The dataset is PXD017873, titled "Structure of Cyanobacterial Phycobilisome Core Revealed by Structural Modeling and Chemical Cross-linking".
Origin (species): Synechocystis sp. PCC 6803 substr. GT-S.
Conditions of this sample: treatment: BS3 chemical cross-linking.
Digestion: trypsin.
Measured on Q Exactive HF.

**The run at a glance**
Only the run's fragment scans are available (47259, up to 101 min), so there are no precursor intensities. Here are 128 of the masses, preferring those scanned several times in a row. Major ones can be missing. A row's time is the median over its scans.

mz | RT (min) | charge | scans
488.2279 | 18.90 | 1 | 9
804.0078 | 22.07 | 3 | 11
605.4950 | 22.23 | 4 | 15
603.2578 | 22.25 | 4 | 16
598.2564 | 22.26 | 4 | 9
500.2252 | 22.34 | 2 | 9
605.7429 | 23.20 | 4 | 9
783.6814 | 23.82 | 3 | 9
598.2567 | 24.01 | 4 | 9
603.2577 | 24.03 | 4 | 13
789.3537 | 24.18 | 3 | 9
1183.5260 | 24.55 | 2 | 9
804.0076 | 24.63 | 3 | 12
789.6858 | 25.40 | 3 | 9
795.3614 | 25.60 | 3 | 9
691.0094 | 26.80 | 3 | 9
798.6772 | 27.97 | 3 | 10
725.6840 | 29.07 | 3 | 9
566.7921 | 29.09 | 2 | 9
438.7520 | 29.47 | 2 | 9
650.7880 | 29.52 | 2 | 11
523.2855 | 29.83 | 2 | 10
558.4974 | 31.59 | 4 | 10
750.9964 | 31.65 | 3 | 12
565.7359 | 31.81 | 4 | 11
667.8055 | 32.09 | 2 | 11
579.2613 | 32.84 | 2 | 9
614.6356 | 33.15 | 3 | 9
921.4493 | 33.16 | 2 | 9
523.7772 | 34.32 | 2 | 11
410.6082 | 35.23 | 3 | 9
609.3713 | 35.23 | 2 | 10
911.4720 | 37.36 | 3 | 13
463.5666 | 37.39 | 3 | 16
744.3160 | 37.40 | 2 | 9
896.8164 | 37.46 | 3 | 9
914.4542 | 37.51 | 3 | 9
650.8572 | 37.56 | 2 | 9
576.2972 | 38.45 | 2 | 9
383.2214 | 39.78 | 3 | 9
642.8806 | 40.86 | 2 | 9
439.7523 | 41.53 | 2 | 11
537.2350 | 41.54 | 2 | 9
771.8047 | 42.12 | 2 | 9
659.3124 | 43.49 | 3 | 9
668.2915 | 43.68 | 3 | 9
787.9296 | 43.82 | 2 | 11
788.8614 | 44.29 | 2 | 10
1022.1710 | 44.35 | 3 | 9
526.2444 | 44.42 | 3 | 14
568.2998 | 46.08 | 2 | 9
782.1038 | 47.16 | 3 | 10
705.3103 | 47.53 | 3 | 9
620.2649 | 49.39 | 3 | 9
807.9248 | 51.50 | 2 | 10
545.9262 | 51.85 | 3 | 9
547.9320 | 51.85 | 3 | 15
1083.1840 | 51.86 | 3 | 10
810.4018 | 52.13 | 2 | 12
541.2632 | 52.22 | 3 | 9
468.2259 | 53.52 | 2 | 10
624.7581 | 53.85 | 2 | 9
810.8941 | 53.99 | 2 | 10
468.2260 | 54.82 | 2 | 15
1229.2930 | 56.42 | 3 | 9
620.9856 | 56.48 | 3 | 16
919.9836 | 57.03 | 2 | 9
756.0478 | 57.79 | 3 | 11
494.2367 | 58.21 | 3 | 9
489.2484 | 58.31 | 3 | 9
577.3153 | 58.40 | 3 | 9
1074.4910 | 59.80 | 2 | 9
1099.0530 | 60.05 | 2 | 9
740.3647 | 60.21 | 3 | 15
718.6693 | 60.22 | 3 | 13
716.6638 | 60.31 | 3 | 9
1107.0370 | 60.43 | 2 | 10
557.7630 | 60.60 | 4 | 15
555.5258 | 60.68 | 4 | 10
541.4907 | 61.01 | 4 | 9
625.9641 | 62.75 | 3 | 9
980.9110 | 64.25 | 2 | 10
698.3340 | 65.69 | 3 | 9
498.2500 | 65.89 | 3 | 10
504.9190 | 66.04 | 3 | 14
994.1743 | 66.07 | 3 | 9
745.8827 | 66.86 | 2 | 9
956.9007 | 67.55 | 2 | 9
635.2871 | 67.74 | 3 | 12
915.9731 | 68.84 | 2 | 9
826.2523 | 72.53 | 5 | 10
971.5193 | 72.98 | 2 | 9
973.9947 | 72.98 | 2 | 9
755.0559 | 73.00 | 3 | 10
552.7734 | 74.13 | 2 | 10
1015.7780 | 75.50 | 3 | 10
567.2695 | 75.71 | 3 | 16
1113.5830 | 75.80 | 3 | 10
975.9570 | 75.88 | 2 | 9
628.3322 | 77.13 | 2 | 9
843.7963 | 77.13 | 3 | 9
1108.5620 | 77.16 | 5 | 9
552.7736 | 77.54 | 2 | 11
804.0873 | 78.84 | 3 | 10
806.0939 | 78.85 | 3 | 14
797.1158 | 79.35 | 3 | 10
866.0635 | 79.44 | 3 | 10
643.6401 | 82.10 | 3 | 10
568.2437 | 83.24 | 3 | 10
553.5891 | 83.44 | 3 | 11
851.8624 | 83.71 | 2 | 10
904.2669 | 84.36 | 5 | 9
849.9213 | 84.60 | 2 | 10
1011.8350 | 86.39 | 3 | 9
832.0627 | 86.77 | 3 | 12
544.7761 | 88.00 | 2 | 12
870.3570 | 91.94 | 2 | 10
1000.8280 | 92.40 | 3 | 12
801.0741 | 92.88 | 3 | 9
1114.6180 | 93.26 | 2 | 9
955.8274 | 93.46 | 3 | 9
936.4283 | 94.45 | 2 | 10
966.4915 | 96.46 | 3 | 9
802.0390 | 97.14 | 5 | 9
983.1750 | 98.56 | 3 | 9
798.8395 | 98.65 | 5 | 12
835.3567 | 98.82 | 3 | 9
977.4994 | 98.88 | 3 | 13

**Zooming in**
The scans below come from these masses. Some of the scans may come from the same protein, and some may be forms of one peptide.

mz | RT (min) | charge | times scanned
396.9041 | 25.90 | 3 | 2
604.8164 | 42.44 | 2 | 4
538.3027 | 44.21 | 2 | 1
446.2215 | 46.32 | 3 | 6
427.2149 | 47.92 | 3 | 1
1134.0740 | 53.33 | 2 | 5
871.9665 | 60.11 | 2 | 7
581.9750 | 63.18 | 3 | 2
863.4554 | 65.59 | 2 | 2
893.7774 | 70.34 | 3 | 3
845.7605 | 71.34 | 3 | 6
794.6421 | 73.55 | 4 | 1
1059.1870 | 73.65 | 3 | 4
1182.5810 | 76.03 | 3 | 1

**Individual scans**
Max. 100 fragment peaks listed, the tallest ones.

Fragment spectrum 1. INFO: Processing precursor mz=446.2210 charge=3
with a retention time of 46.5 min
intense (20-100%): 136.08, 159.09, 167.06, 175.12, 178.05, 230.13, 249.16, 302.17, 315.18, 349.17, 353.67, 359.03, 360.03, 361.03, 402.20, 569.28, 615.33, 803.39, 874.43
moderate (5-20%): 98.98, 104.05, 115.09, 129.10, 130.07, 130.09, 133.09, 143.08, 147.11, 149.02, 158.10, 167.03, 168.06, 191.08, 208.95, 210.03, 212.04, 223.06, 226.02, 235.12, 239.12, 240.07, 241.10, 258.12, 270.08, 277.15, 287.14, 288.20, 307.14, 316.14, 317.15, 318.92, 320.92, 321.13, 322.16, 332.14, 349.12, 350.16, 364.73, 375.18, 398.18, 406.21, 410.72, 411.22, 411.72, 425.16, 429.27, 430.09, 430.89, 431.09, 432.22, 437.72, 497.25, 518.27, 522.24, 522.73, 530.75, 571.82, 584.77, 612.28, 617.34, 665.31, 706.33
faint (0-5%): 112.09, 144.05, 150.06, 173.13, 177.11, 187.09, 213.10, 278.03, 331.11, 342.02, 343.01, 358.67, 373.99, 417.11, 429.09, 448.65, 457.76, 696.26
Assigned peaks:
147.11 → y(1)+ +K
307.14 → y(2)+ +C[Carbamidomethyl]
406.21 → y(3)+ +V
569.28 → y(4)+ +Y
706.33 → y(5)+ +H
353.67 → y(5)++
803.39 → y(6)+ +P
402.20 → y(6)++
874.43 → y(7)+ +A
437.72 → y(7)++
530.75 → y(8)++ +W
612.28 → y(9)++ +Y
277.15 → b(2)+ +LY
129.10 → y(1)-H2O+
130.09 → y(1)-NH3+
522.24 → y(8)-NH3++
249.16 → a(2)+
398.18 → internal PHY
497.25 → internal PHYV
136.08 → imm. Y
159.09 → imm. W
Peptide call: LYWAPHYVC[Carbamidomethyl]K (confident, 99%)

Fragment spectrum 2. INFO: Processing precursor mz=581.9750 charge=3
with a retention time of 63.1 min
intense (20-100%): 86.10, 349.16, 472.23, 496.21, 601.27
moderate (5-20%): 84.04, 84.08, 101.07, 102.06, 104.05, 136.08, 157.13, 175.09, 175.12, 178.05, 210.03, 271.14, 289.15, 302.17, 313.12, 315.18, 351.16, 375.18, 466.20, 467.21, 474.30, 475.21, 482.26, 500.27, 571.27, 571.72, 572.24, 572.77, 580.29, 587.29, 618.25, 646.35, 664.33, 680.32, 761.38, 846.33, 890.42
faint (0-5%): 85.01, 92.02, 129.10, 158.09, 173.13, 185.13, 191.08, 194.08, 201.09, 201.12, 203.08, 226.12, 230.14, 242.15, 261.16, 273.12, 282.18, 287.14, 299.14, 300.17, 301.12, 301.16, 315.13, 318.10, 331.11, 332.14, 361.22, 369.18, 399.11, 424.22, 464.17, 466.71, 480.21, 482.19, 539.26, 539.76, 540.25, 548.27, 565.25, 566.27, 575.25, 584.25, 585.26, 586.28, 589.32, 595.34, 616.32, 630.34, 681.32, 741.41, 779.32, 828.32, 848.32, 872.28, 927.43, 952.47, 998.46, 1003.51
Assigned peaks:
175.12 → y(1)+ +R
361.22 → y(3)+ +SV
474.30 → y(4)+ +I
589.32 → y(5)+ +D
646.35 → y(6)+ +G
761.38 → y(7)+ +N[Deamidated]
890.42 → y(8)+ +E
1003.51 → y(9)+ +L
201.12 → b(2)+ +LS
500.27 → b(5)+ +VAE
741.41 → b(7)+ +IQ
158.09 → y(1)-NH3+
282.18 → b(3)-H2O+
482.26 → b(5)-H2O+
595.34 → b(6)-H2O+
173.13 → a(2)+
84.04 → imm. E-H2O
86.10 → imm. L/I
101.07 → imm. Q
102.06 → imm. E
Peptide call: LSVAEIQLEN[Deamidated]GDISVR (confident, 99%)

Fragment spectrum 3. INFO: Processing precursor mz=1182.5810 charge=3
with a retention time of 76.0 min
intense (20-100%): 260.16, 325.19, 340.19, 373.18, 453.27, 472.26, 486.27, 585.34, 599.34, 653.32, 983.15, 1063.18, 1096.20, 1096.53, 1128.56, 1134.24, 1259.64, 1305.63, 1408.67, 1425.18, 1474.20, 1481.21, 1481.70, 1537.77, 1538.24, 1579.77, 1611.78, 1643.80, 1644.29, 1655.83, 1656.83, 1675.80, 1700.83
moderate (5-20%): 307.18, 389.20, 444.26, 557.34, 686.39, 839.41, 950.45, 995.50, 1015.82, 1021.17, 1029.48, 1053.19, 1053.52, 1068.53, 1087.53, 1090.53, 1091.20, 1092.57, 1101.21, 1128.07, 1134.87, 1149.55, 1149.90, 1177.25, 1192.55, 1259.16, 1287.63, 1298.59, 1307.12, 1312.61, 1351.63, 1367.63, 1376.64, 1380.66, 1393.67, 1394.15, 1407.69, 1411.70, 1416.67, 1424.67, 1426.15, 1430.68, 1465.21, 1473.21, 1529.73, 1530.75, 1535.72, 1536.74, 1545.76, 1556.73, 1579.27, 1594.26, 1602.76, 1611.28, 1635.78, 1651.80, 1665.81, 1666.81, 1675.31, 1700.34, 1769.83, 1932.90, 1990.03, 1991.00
Assigned peaks:
260.16 → y(2)+ +IQ
389.20 → y(3)+ +E
599.34 → y(5)+ +PL
1029.48 → y(10)+
1192.55 → y(11)+ +Y
1556.73 → y(14)+ +QHV
1430.68 → y(25)++
1481.21 → y(26)++ +T
1537.77 → y(27)++ +I
1611.28 → y(28)++ +F
1675.31 → y(29)++ +Q
325.19 → b(3)+ +VPQ
472.26 → b(4)+ +F
585.34 → b(5)+ +I
686.39 → b(6)+ +T
1411.70 → b(12)+
1990.03 → b(17)+
995.50 → b(17)++
1128.07 → b(19)++ +QH
1287.63 → b(22)++ +VYG
1416.67 → b(25)++ +SGN
1474.20 → b(26)++ +D
1579.27 → b(28)++ +PL
1643.80 → b(29)++ +E
1700.34 → b(30)++ +I
1602.76 → y(28)-NH3++
1666.81 → y(29)-NH3++
307.18 → b(3)-H2O+
1393.67 → b(12)-H2O+
1407.69 → b(25)-H2O++
1465.21 → b(26)-H2O++
444.26 → a(4)+
557.34 → a(5)+
340.19 → internal PLE
373.18 → internal PQF
453.27 → internal PLEI
486.27 → internal PQFI
1128.56 → b(19)++ isotope
1481.70 → y(26)++ isotope
1579.77 → b(28)++ isotope
1611.78 → y(28)++ isotope
1644.29 → b(29)++ isotope
1675.80 → y(29)++ isotope
1700.83 → b(30)++ isotope
Peptide call: VPQFITTFAQYDRPLPDQHVYGSGNDPLEIQ (confident, 99%)

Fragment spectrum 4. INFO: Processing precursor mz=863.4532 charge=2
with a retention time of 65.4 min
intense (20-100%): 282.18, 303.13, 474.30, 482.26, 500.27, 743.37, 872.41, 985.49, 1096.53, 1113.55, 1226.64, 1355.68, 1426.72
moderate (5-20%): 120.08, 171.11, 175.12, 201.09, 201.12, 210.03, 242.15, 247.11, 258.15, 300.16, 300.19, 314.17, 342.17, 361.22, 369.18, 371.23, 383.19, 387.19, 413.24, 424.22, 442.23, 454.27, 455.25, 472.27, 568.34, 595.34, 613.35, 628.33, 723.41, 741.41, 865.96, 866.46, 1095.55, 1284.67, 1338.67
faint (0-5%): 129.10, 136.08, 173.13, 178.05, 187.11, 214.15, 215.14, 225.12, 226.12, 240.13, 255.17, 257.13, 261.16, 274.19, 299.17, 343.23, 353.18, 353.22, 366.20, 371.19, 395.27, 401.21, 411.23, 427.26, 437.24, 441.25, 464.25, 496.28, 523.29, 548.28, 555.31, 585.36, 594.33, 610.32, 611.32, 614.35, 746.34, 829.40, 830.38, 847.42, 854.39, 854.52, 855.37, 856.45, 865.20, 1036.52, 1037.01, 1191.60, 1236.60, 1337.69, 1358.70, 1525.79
Against scan 2, the neutral mass is about 18.01 Da lighter. Recurring here: scan 2's b(2)+, b(5)+, b(7)+, y(1)+, y(3)+ and y(4)+. Moved by the same mass: scan 2's y(7)+ to 743.37, y(8)+ to 872.41, y(9)+ to 985.49.
Assigned peaks:
175.12 → y(1)+ +R
274.19 → y(2)+ +V
361.22 → y(3)+ +S
474.30 → y(4)+ +I
743.37 → y(7)+ +N[Ammonia-loss]GD
872.41 → y(8)+ +E
985.49 → y(9)+ +L
1113.55 → y(10)+ +Q
1226.64 → y(11)+ +I
1355.68 → y(12)+ +E
1426.72 → y(13)+ +A
1525.79 → y(14)+ +V
201.12 → b(2)+ +LS
300.19 → b(3)+ +V
371.23 → b(4)+ +A
500.27 → b(5)+ +E
613.35 → b(6)+ +I
741.41 → b(7)+ +Q
1095.55 → y(10)-H2O+
1096.53 → y(10)-NH3+
548.28 → y(10)-H2O++
282.18 → b(3)-H2O+
353.22 → b(4)-H2O+
482.26 → b(5)-H2O+
595.34 → b(6)-H2O+
723.41 → b(7)-H2O+
173.13 → a(2)+
343.23 → a(4)+
472.27 → a(5)+
585.36 → a(6)+
171.11 → internal VA
187.11 → internal SV
201.09 → internal AE
214.15 → internal IQ-CO
240.13 → internal SVA-H2O
242.15 → internal IQ
258.15 → internal SVA
300.16 → internal VAE
314.17 → internal AEI
353.18 → internal EIQ-H2O
371.19 → internal EIQ
387.19 → internal SVAE
413.24 → internal VAEI
442.23 → internal AEIQ
Peptide call: LSVAEIQLEN[Ammonia-loss]GDISVR (leaning, 70%)

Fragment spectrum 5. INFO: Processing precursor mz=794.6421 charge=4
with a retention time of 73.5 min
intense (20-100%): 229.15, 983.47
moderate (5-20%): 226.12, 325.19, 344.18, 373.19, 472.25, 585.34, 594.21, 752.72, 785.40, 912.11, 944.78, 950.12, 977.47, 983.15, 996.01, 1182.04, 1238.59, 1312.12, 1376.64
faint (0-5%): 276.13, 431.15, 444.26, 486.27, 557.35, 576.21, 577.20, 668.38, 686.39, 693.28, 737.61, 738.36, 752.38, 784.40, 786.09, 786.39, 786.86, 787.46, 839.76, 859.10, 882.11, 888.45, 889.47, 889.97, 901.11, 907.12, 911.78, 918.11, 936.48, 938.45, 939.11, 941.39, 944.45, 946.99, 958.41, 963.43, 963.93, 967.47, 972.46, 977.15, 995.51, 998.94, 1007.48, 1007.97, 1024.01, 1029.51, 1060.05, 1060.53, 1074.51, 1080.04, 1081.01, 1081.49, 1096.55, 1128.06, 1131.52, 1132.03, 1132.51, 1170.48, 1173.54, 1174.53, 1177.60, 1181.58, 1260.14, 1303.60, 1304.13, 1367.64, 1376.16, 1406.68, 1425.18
Compared with scan 3, the neutral mass is about 370.18 Da lighter. The peaks in common include scan 3's b(3)+, b(4)+, b(5)+, b(6)+, b(17)++ and b(19)++. Moved by the same mass: scan 3's y(5)+ to 229.15 (y(2)+ here).
Assigned peaks:
229.15 → y(2)+ +PL
344.18 → y(3)+ +D
325.19 → b(3)+ +VPQ
472.25 → b(4)+ +F
585.34 → b(5)+ +I
686.39 → b(6)+ +T
784.40 → b(13)++
889.47 → b(15)++ +PL
995.51 → b(17)++ +PD
1128.06 → b(19)++ +QH
752.38 → b(19)+++
1177.60 → b(20)++ +V
785.40 → b(20)+++
839.76 → b(21)+++ +Y
944.78 → b(25)+++
983.15 → b(26)+++ +D
668.38 → b(6)-H2O+
444.26 → a(4)+
557.35 → a(5)+
226.12 → internal PQ
276.13 → internal QF
373.19 → internal PQF
486.27 → internal PQFI
752.72 → b(19)+++ isotope
889.97 → b(15)++ isotope
983.47 → b(26)+++ isotope
996.01 → b(17)++ isotope
Peptide call: VPQFITTFAQYDRPLPDQHVYGSGNDPL (fairly confident, 90%)

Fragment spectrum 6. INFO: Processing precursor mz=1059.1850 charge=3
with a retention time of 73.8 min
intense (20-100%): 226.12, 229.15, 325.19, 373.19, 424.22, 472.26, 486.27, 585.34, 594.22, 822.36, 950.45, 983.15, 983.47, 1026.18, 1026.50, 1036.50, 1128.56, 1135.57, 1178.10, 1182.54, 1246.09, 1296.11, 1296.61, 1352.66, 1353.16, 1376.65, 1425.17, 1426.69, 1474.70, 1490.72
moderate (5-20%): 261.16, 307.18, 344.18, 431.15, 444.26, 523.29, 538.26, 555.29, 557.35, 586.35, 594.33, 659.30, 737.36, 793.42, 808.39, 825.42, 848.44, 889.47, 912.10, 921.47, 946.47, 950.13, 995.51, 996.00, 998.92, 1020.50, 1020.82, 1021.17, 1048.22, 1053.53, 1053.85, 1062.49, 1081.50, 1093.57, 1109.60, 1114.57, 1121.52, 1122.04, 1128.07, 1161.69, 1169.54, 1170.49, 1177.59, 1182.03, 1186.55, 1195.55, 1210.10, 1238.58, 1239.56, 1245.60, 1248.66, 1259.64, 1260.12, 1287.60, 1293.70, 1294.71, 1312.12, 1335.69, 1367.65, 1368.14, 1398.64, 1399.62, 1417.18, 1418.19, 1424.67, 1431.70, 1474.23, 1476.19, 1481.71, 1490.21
Same neutral mass as scan 5, at another charge and at about the same time. Shared peaks include that scan's b(4)+, b(5)+, b(15)++, b(17)++, b(19)++, b(20)++, y(2)+ and y(3)+.
Assigned peaks:
229.15 → y(2)+ +PL
344.18 → y(3)+ +D
659.30 → y(7)+
822.36 → y(8)+ +Y
1186.55 → y(11)+ +QHV
1398.64 → y(13)+ +PD
1121.52 → y(20)++
1245.60 → y(22)++ +TF
1296.11 → y(23)++ +T
1352.66 → y(24)++ +I
1490.21 → y(26)++ +QF
325.19 → b(3)+ +VPQ
472.26 → b(4)+ +F
585.34 → b(5)+ +I
889.47 → b(15)++
995.51 → b(17)++ +PD
1128.07 → b(19)++ +QH
1177.59 → b(20)++ +V
1474.23 → b(26)++
1169.54 → y(11)-NH3+
1287.60 → y(23)-NH3++
1417.18 → y(25)-H2O++
1481.71 → y(26)-NH3++
307.18 → b(3)-H2O+
444.26 → a(4)+
557.35 → a(5)+
1053.53 → precursor-NH3+++
373.19 → internal PQF
486.27 → internal PQFI
1178.10 → b(20)++ isotope
1296.61 → y(23)++ isotope
1353.16 → y(24)++ isotope
1490.72 → y(26)++ isotope
Peptide call: VPQFITTFAQYDRPLPDQHVYGSGNDPL (fairly confident, 90%)

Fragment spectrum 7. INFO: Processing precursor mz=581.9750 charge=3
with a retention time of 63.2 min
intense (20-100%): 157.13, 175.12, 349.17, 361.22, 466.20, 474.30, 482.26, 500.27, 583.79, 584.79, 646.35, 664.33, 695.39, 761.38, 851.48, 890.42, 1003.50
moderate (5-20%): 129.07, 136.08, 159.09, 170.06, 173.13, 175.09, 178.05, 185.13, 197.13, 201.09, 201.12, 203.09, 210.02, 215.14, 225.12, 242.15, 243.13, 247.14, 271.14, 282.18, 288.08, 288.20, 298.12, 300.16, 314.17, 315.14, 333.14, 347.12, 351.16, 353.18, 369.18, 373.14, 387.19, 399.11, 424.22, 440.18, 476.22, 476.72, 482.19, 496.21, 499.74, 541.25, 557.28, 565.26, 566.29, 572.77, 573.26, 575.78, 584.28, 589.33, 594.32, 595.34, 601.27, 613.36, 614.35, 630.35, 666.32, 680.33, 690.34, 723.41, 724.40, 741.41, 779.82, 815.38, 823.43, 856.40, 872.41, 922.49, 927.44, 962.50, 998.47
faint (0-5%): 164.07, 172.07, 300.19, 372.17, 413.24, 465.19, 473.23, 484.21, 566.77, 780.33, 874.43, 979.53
Same precursor as scan 2 and at about the same time. Shared peaks include scan 2's y(1)+, y(3)+, y(4)+, y(5)+, y(6)+, y(7)+, y(8)+ and y(9)+.
Assigned peaks:
175.12 → y(1)+ +R
361.22 → y(3)+ +SV
474.30 → y(4)+ +I
589.33 → y(5)+ +D
646.35 → y(6)+ +G
761.38 → y(7)+ +N[Deamidated]
890.42 → y(8)+ +E
1003.50 → y(9)+ +L
566.29 → y(10)++ +Q
201.12 → b(2)+ +LS
300.19 → b(3)+ +V
500.27 → b(5)+ +AE
613.36 → b(6)+ +I
741.41 → b(7)+ +Q
872.41 → y(8)-H2O+
557.28 → y(10)-H2O++
282.18 → b(3)-H2O+
482.26 → b(5)-H2O+
595.34 → b(6)-H2O+
723.41 → b(7)-H2O+
173.13 → a(2)+
288.08 → internal N[Deamidated]GD
300.16 → internal VAE
314.17 → internal AEI
387.19 → internal SVAE
413.24 → internal VAEI
Peptide call: LSVAEIQLEN[Deamidated]GDISVR (confident, 99%)

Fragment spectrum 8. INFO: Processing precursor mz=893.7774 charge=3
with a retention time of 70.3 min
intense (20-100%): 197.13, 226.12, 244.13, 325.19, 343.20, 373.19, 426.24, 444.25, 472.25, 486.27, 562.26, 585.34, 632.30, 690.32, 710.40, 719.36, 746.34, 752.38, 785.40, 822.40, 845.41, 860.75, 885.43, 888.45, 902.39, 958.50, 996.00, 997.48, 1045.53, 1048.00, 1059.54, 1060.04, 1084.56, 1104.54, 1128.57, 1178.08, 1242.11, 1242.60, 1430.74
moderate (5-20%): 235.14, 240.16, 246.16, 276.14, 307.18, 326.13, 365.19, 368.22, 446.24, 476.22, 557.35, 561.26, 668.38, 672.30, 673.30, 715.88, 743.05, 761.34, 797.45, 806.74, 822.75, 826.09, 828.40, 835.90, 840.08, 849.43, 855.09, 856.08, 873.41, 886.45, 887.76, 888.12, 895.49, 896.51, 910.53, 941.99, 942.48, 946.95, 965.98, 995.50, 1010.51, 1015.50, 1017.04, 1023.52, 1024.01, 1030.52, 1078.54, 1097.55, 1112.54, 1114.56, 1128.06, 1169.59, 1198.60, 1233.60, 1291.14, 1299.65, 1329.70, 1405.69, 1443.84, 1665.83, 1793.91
Relative to scan 6, this peptide measures about 496.22 Da lighter. The peaks in common include that scan's b(3)+, b(4)+, b(5)+, b(17)++ and b(19)++. Moved by the same mass, divided by the ion's charge: scan 6's y(8)+ to 326.13 (y(3)+ here), y(11)+ to 690.32 (y(6)+ here), y(13)+ to 902.39 (y(8)+ here), y(20)++ to 873.41 (y(15)++ here), y(22)++ to 997.48 (y(17)++ here).
Assigned peaks:
326.13 → y(3)+ +YGS
562.26 → y(5)+ +HV
690.32 → y(6)+ +Q
902.39 → y(8)+ +PD
1112.54 → y(10)+ +PL
873.41 → y(15)++
946.95 → y(16)++ +F
997.48 → y(17)++ +T
1048.00 → y(18)++ +T
1104.54 → y(19)++ +I
1178.08 → y(20)++ +F
1242.11 → y(21)++ +Q
828.40 → y(21)+++
860.75 → y(22)+++ +P
197.13 → b(2)+ +VP
325.19 → b(3)+ +Q
472.25 → b(4)+ +F
585.34 → b(5)+ +I
995.50 → b(17)++
1059.54 → b(18)++ +Q
1128.06 → b(19)++ +H
672.30 → y(6)-H2O+
673.30 → y(6)-NH3+
1233.60 → y(21)-NH3++
307.18 → b(3)-H2O+
668.38 → b(6)-H2O+
557.35 → a(5)+
887.76 → precursor-H2O+++
365.19 → internal QHV
373.19 → internal PQF
486.27 → internal PQFI
996.00 → b(17)++ isotope
1060.04 → b(18)++ isotope
1128.57 → b(19)++ isotope
Peptide call: VPQFITTFAQYDRPLPDQHVYGS (confident, 99%)

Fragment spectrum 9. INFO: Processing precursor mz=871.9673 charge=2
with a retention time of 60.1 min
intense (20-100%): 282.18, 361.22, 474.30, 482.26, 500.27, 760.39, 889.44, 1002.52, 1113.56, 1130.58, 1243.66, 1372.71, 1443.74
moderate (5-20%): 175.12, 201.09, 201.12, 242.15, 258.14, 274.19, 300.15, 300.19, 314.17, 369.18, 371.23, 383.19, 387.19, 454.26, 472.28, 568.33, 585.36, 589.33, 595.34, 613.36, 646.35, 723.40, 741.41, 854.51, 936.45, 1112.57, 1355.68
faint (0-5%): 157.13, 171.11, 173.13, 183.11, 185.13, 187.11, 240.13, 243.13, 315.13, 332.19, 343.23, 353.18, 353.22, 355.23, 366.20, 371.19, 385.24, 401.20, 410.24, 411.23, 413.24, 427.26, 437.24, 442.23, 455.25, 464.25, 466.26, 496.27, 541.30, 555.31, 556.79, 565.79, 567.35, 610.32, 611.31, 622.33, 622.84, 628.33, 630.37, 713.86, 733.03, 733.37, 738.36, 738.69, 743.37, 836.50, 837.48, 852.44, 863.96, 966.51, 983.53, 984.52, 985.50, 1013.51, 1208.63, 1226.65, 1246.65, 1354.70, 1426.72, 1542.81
Against scan 2, this peptide measures about 0.98 Da lighter. Shared peaks include scan 2's b(2)+, b(5)+, b(7)+, y(1)+, y(3)+, y(4)+, y(5)+ and y(6)+. Shifted by that mass: scan 2's y(7)+ to 760.39, y(8)+ to 889.44, y(9)+ to 1002.52.
Assigned peaks:
175.12 → y(1)+ +R
274.19 → y(2)+ +V
361.22 → y(3)+ +S
474.30 → y(4)+ +I
589.33 → y(5)+ +D
646.35 → y(6)+ +G
760.39 → y(7)+ +N
889.44 → y(8)+ +E
1002.52 → y(9)+ +L
1130.58 → y(10)+ +Q
565.79 → y(10)++
1243.66 → y(11)+ +I
622.33 → y(11)++
1372.71 → y(12)+ +E
1443.74 → y(13)+ +A
1542.81 → y(14)+ +V
201.12 → b(2)+ +LS
300.19 → b(3)+ +V
371.23 → b(4)+ +A
500.27 → b(5)+ +E
613.36 → b(6)+ +I
741.41 → b(7)+ +Q
743.37 → y(7)-NH3+
985.50 → y(9)-NH3+
1112.57 → y(10)-H2O+
1113.56 → y(10)-NH3+
556.79 → y(10)-H2O++
1226.65 → y(11)-NH3+
1354.70 → y(12)-H2O+
1355.68 → y(12)-NH3+
1426.72 → y(13)-NH3+
713.86 → y(13)-NH3++
183.11 → b(2)-H2O+
282.18 → b(3)-H2O+
353.22 → b(4)-H2O+
482.26 → b(5)-H2O+
595.34 → b(6)-H2O+
723.40 → b(7)-H2O+
966.51 → b(9)-NH3+
173.13 → a(2)+
343.23 → a(4)+
472.28 → a(5)+
585.36 → a(6)+
187.11 → internal SV
201.09 → internal AE
240.13 → internal SVA-H2O
242.15 → internal IQ
258.14 → internal SVA
300.15 → internal VAE
314.17 → internal AEI
355.23 → internal IQL
387.19 → internal SVAE
413.24 → internal VAEI
442.23 → internal AEIQ
622.84 → y(11)++ isotope
Peptide call: LSVAEIQLENGDISVR (confident, 99%)

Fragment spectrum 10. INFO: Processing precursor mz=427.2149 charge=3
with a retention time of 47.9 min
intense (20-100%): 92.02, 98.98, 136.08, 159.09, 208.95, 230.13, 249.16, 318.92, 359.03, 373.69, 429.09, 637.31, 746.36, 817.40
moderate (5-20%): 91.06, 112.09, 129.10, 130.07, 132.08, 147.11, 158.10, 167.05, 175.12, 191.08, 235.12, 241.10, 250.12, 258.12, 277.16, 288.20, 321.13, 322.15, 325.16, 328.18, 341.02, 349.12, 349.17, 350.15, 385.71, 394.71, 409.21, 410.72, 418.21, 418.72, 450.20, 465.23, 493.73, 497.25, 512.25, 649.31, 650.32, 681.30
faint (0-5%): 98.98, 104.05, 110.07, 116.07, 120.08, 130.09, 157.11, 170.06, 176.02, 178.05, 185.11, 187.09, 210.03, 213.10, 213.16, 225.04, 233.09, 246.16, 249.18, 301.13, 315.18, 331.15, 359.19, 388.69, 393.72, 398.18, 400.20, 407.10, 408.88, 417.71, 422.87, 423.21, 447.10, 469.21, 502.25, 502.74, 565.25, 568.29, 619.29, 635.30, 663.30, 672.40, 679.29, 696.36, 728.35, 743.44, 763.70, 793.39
Relative to scan 1, the neutral mass is about 57.02 Da lighter. Recurring here: that scan's b(2)+ and y(1)+. Shifted by that mass, divided by the ion's charge: scan 1's y(2)+ to 250.12, y(4)+ to 512.25, y(5)+ to 649.31, y(5)++ to 325.16, y(6)+ to 746.36.
Assigned peaks:
147.11 → y(1)+ +K
250.12 → y(2)+ +C
512.25 → y(4)+ +YV
649.31 → y(5)+ +H
325.16 → y(5)++
746.36 → y(6)+ +P
373.69 → y(6)++
817.40 → y(7)+ +A
409.21 → y(7)++
502.25 → y(8)++ +W
277.16 → b(2)+ +LY
129.10 → y(1)-H2O+
130.09 → y(1)-NH3+
233.09 → y(2)-NH3+
493.73 → y(8)-NH3++
249.16 → a(2)+
398.18 → internal PHY
400.20 → internal HYV
497.25 → internal PHYV
110.07 → imm. H
136.08 → imm. Y
159.09 → imm. W
Peptide call: LYWAPHYVCK (confident, 99%)

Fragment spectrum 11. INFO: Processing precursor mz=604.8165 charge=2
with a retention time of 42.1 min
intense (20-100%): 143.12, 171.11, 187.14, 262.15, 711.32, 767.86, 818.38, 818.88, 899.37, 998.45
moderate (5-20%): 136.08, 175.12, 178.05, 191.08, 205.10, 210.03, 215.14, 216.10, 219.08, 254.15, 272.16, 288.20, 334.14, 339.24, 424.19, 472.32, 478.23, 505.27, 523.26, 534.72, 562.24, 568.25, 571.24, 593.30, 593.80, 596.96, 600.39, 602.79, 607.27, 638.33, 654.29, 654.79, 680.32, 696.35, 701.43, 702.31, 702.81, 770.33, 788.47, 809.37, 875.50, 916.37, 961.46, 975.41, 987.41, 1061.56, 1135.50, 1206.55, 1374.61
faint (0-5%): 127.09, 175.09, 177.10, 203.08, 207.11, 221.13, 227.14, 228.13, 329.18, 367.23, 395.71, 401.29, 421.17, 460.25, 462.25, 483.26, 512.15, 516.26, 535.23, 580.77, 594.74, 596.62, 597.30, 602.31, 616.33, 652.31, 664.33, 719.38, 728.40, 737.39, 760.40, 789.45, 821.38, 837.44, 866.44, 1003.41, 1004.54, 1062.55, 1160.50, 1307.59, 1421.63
Assigned peaks:
175.12 → y(1)+ +R
288.20 → y(2)+ +I
401.29 → y(3)+ +L
472.32 → y(4)+ +A
600.39 → y(5)+ +Q
701.43 → y(6)+ +T
788.47 → y(7)+ +S
875.50 → y(8)+ +S
1004.54 → y(9)+ +E
1061.56 → y(10)+ +G
205.10 → b(2)+ +FG
334.14 → b(3)+ +E
421.17 → b(4)+ +S
177.10 → a(2)+
Peptide call: FGESSTQALIR (fairly confident, 90%)

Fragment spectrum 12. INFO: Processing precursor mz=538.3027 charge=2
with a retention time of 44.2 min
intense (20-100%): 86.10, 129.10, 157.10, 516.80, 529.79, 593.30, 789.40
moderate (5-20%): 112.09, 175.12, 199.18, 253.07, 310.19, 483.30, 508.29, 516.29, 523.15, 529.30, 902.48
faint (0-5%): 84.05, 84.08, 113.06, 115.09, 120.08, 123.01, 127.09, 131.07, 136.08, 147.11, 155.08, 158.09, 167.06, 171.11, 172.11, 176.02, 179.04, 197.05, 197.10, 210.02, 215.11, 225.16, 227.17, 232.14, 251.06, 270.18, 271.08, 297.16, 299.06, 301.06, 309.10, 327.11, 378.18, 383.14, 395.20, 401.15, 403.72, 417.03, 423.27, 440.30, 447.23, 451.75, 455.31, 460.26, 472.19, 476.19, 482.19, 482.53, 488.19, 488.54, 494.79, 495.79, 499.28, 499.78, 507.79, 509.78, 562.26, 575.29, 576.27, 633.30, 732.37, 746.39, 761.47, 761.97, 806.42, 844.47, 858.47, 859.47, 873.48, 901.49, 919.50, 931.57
Assigned peaks:
175.12 → y(1)+ +R
232.14 → y(2)+ +G
395.20 → y(3)+ +Y
593.30 → y(5)+ +PT
297.16 → y(5)++
806.42 → y(7)+ +GR
403.72 → y(7)++
460.26 → y(8)++ +L
157.10 → b(1)+ +[Carbamyl]-L
270.18 → b(2)+ +L
483.30 → b(4)+ +GR
844.47 → b(7)+ +PTY
901.49 → b(8)+ +G
158.09 → y(1)-NH3+
215.11 → y(2)-NH3+
378.18 → y(3)-NH3+
575.29 → y(5)-H2O+
576.27 → y(5)-NH3+
732.37 → y(6)-NH3+
789.40 → y(7)-NH3+
902.48 → y(8)-NH3+
451.75 → y(8)-NH3++
129.10 → a(1)+
455.31 → a(4)+
529.30 → precursor-H2O++
529.79 → precursor-NH3++
171.11 → internal LG
86.10 → imm. L/I
112.09 → imm. R-NH3
136.08 → imm. Y
Peptide call: [Carbamyl]-LLGRPTYGR (fairly confident, 90%)

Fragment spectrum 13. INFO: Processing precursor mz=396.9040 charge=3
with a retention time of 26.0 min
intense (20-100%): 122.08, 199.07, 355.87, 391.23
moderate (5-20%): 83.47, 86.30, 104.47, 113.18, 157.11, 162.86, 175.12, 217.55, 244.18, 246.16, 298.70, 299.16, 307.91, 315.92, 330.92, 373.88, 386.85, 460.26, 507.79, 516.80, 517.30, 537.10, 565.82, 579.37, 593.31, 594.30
Relative to scan 12, this peptide measures about 113.10 Da heavier. The peaks in common include scan 12's y(1)+, y(5)+ and y(8)++.
Assigned peaks:
175.12 → y(1)+ +R
593.31 → y(5)+
460.26 → y(8)++ +LGR
516.80 → y(9)++ +L
298.70 → b(5)++
507.79 → b(9)++
157.11 → y(1)-H2O+
579.37 → b(5)-NH3+
391.23 → precursor-NH3+++
517.30 → y(9)++ isotope
Peptide call: RLLGRPTYGR (fairly confident, 90%)

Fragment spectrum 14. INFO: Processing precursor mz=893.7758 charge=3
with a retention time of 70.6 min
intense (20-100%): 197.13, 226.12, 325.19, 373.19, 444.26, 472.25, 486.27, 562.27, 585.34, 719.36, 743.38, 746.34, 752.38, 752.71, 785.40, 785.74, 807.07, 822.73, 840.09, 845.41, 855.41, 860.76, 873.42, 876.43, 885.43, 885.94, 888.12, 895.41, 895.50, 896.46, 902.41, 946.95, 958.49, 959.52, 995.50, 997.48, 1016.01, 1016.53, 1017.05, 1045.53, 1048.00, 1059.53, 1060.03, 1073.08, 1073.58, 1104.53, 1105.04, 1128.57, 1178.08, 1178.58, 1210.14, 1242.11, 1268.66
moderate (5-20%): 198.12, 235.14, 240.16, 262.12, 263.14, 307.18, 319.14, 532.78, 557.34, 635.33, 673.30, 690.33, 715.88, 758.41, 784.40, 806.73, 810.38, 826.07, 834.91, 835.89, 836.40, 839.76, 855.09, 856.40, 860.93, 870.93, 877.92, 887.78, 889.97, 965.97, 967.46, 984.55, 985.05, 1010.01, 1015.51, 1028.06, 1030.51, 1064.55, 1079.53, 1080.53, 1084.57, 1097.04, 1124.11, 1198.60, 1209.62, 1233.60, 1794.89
The same precursor as scan 8 and at about the same time. Shared peaks include scan 8's y(15)++, y(16)++, y(17)++, y(18)++, y(19)++, y(20)++, y(21)++ and y(22)+++.
Assigned peaks:
562.27 → y(5)+
902.41 → y(8)+ +PDQ
1268.66 → y(11)+ +RPL
873.42 → y(15)++
946.95 → y(16)++ +F
997.48 → y(17)++ +T
1048.00 → y(18)++ +T
1104.53 → y(19)++ +I
1178.08 → y(20)++ +F
1242.11 → y(21)++ +Q
860.76 → y(22)+++ +P
197.13 → b(2)+ +VP
325.19 → b(3)+ +Q
472.25 → b(4)+ +F
585.34 → b(5)+ +I
784.40 → b(13)++
995.50 → b(17)++
1059.53 → b(18)++ +Q
673.30 → y(6)-NH3+
1233.60 → y(21)-NH3++
307.18 → b(3)-H2O+
557.34 → a(5)+
887.78 → precursor-H2O+++
888.12 → precursor-NH3+++
373.19 → internal PQF
486.27 → internal PQFI
1060.03 → b(18)++ isotope
1105.04 → y(19)++ isotope
1178.58 → y(20)++ isotope
Peptide call: VPQFITTFAQYDRPLPDQHVYGS (confident, 99%)

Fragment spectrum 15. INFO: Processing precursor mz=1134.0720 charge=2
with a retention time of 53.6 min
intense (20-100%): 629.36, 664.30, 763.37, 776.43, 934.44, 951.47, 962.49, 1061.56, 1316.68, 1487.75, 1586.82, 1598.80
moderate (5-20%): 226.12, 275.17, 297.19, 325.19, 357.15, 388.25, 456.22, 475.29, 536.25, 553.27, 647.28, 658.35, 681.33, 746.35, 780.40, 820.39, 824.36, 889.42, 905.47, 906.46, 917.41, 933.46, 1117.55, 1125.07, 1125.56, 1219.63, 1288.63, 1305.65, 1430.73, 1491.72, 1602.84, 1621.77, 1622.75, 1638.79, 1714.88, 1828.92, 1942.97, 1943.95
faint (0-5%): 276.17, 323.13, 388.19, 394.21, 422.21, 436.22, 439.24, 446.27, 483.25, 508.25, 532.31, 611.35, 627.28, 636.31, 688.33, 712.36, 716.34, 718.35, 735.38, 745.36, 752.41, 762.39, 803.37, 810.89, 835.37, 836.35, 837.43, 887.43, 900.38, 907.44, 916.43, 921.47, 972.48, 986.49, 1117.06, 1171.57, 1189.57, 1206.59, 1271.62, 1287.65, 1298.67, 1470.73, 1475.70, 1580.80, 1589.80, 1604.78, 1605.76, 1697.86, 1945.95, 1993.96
Assigned peaks:
275.17 → y(3)+ +GAK
388.25 → y(4)+ +L
475.29 → y(5)+ +S
532.31 → y(6)+ +G
629.36 → y(7)+ +P
776.43 → y(8)+ +F
905.47 → y(9)+ +E
962.49 → y(10)+ +G
1061.56 → y(11)+ +V
1219.63 → y(13)+ +SA
1316.68 → y(14)+ +P
1430.73 → y(15)+ +N
1487.75 → y(16)+ +G
1586.82 → y(17)+ +V
1714.88 → y(18)+ +Q
1828.92 → y(19)+ +N
1942.97 → y(20)+ +N
226.12 → b(3)+ +GPA
325.19 → b(4)+ +V
553.27 → b(6)+ +NN
681.33 → b(7)+ +Q
780.40 → b(8)+ +V
837.43 → b(9)+ +G
951.47 → b(10)+ +N
1206.59 → b(13)+ +PSA
1305.65 → b(14)+ +V
1491.72 → b(16)+ +GE
1638.79 → b(17)+ +F
611.35 → y(7)-H2O+
1298.67 → y(14)-H2O+
1470.73 → y(16)-NH3+
1697.86 → y(18)-NH3+
906.46 → y(19)-NH3++
422.21 → b(5)-NH3+
536.25 → b(6)-NH3+
664.30 → b(7)-NH3+
762.39 → b(8)-H2O+
763.37 → b(8)-NH3+
820.39 → b(9)-NH3+
933.46 → b(10)-H2O+
934.44 → b(10)-NH3+
1189.57 → b(13)-NH3+
1287.65 → b(14)-H2O+
1288.63 → b(14)-NH3+
1621.77 → b(17)-NH3+
297.19 → a(4)+
752.41 → a(8)+
1125.07 → precursor-H2O++
1125.56 → precursor-NH3++
357.15 → internal NNQ
456.22 → internal VNNQ
483.25 → internal PGSLGA
Peptide call: GPAVNNQVGNPSAVGEFPGSLGAK (confident, 99%)

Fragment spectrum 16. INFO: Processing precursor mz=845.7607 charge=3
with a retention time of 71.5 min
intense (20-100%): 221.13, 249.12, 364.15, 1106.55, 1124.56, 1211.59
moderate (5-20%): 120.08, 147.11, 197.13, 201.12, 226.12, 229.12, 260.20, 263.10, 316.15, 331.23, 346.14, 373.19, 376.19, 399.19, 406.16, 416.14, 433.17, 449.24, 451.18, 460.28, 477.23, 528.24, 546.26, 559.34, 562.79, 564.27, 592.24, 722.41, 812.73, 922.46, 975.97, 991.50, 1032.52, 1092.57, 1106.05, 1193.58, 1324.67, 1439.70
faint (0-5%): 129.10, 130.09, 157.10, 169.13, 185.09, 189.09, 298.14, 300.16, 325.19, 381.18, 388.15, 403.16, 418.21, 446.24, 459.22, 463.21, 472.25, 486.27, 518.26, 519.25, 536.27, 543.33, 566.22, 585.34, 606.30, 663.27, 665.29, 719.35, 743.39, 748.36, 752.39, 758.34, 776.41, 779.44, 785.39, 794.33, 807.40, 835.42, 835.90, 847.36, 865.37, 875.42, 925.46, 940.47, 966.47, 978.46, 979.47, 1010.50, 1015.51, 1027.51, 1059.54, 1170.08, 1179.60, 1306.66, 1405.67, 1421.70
Against scan 14, the neutral mass is about 144.05 Da lighter. Recurring here: that scan's b(2)+, b(3)+, b(4)+, b(5)+ and b(18)++. Moved by the same mass, divided by the ion's charge: scan 14's y(17)++ to 925.46 (y(15)++ here), y(18)++ to 975.97 (y(16)++ here), y(19)++ to 1032.52 (y(17)++ here), y(20)++ to 1106.05 (y(18)++ here), y(21)++ to 1170.08 (y(19)++ here).
Assigned peaks:
418.21 → y(3)+ +HVY
758.34 → y(6)+ +PDQ
925.46 → y(15)++
975.97 → y(16)++ +T
1032.52 → y(17)++ +I
1106.05 → y(18)++ +F
1170.08 → y(19)++ +Q
812.73 → y(20)+++ +P
197.13 → b(2)+ +VP
325.19 → b(3)+ +Q
472.25 → b(4)+ +F
585.34 → b(5)+ +I
1059.54 → b(18)++
169.13 → a(2)+
120.08 → imm. F
1106.55 → y(18)++ isotope
Peptide call: VPQFITTFAQYDRPLPDQHVY (fairly confident, 90%)

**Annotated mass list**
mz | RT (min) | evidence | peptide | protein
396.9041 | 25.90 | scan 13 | RLLGRPTYGR | apcE
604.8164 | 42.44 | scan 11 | FGESSTQALIR | apcE
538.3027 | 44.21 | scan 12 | [Carbamyl]-LLGRPTYGR | apcE
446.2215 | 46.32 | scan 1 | LYWAPHYVC[Carbamidomethyl]K | apcE
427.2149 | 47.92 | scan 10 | LYWAPHYVCK | apcE
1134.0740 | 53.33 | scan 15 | GPAVNNQVGNPSAVGEFPGSLGAK | apcE
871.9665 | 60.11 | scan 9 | LSVAEIQLENGDISVR | apcE
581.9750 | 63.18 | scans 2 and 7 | LSVAEIQLEN[Deamidated]GDISVR | apcE
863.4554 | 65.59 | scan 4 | LSVAEIQLEN[Ammonia-loss]GDISVR (uncertain) | apcE, if the peptide is right
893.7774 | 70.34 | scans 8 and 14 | VPQFITTFAQYDRPLPDQHVYGS | apcE
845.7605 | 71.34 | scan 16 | VPQFITTFAQYDRPLPDQHVY | apcE
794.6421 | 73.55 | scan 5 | VPQFITTFAQYDRPLPDQHVYGSGNDPL | apcE
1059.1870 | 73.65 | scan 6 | VPQFITTFAQYDRPLPDQHVYGSGNDPL | apcE
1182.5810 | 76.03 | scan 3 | VPQFITTFAQYDRPLPDQHVYGSGNDPLEIQ | apcE

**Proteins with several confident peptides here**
- Scans 1, 2, 3, 5, 6, 7, 8, 9, 10, 11, 12, 13, 14, 15 and 16: 10 peptides of Phycobiliprotein ApcE (apcE, Q55544). These scans cover residues 427-457, 488-511, 534-544, 561-576, 591-600 and 608-617 of its 896 residues. Scan 4 may belong here too.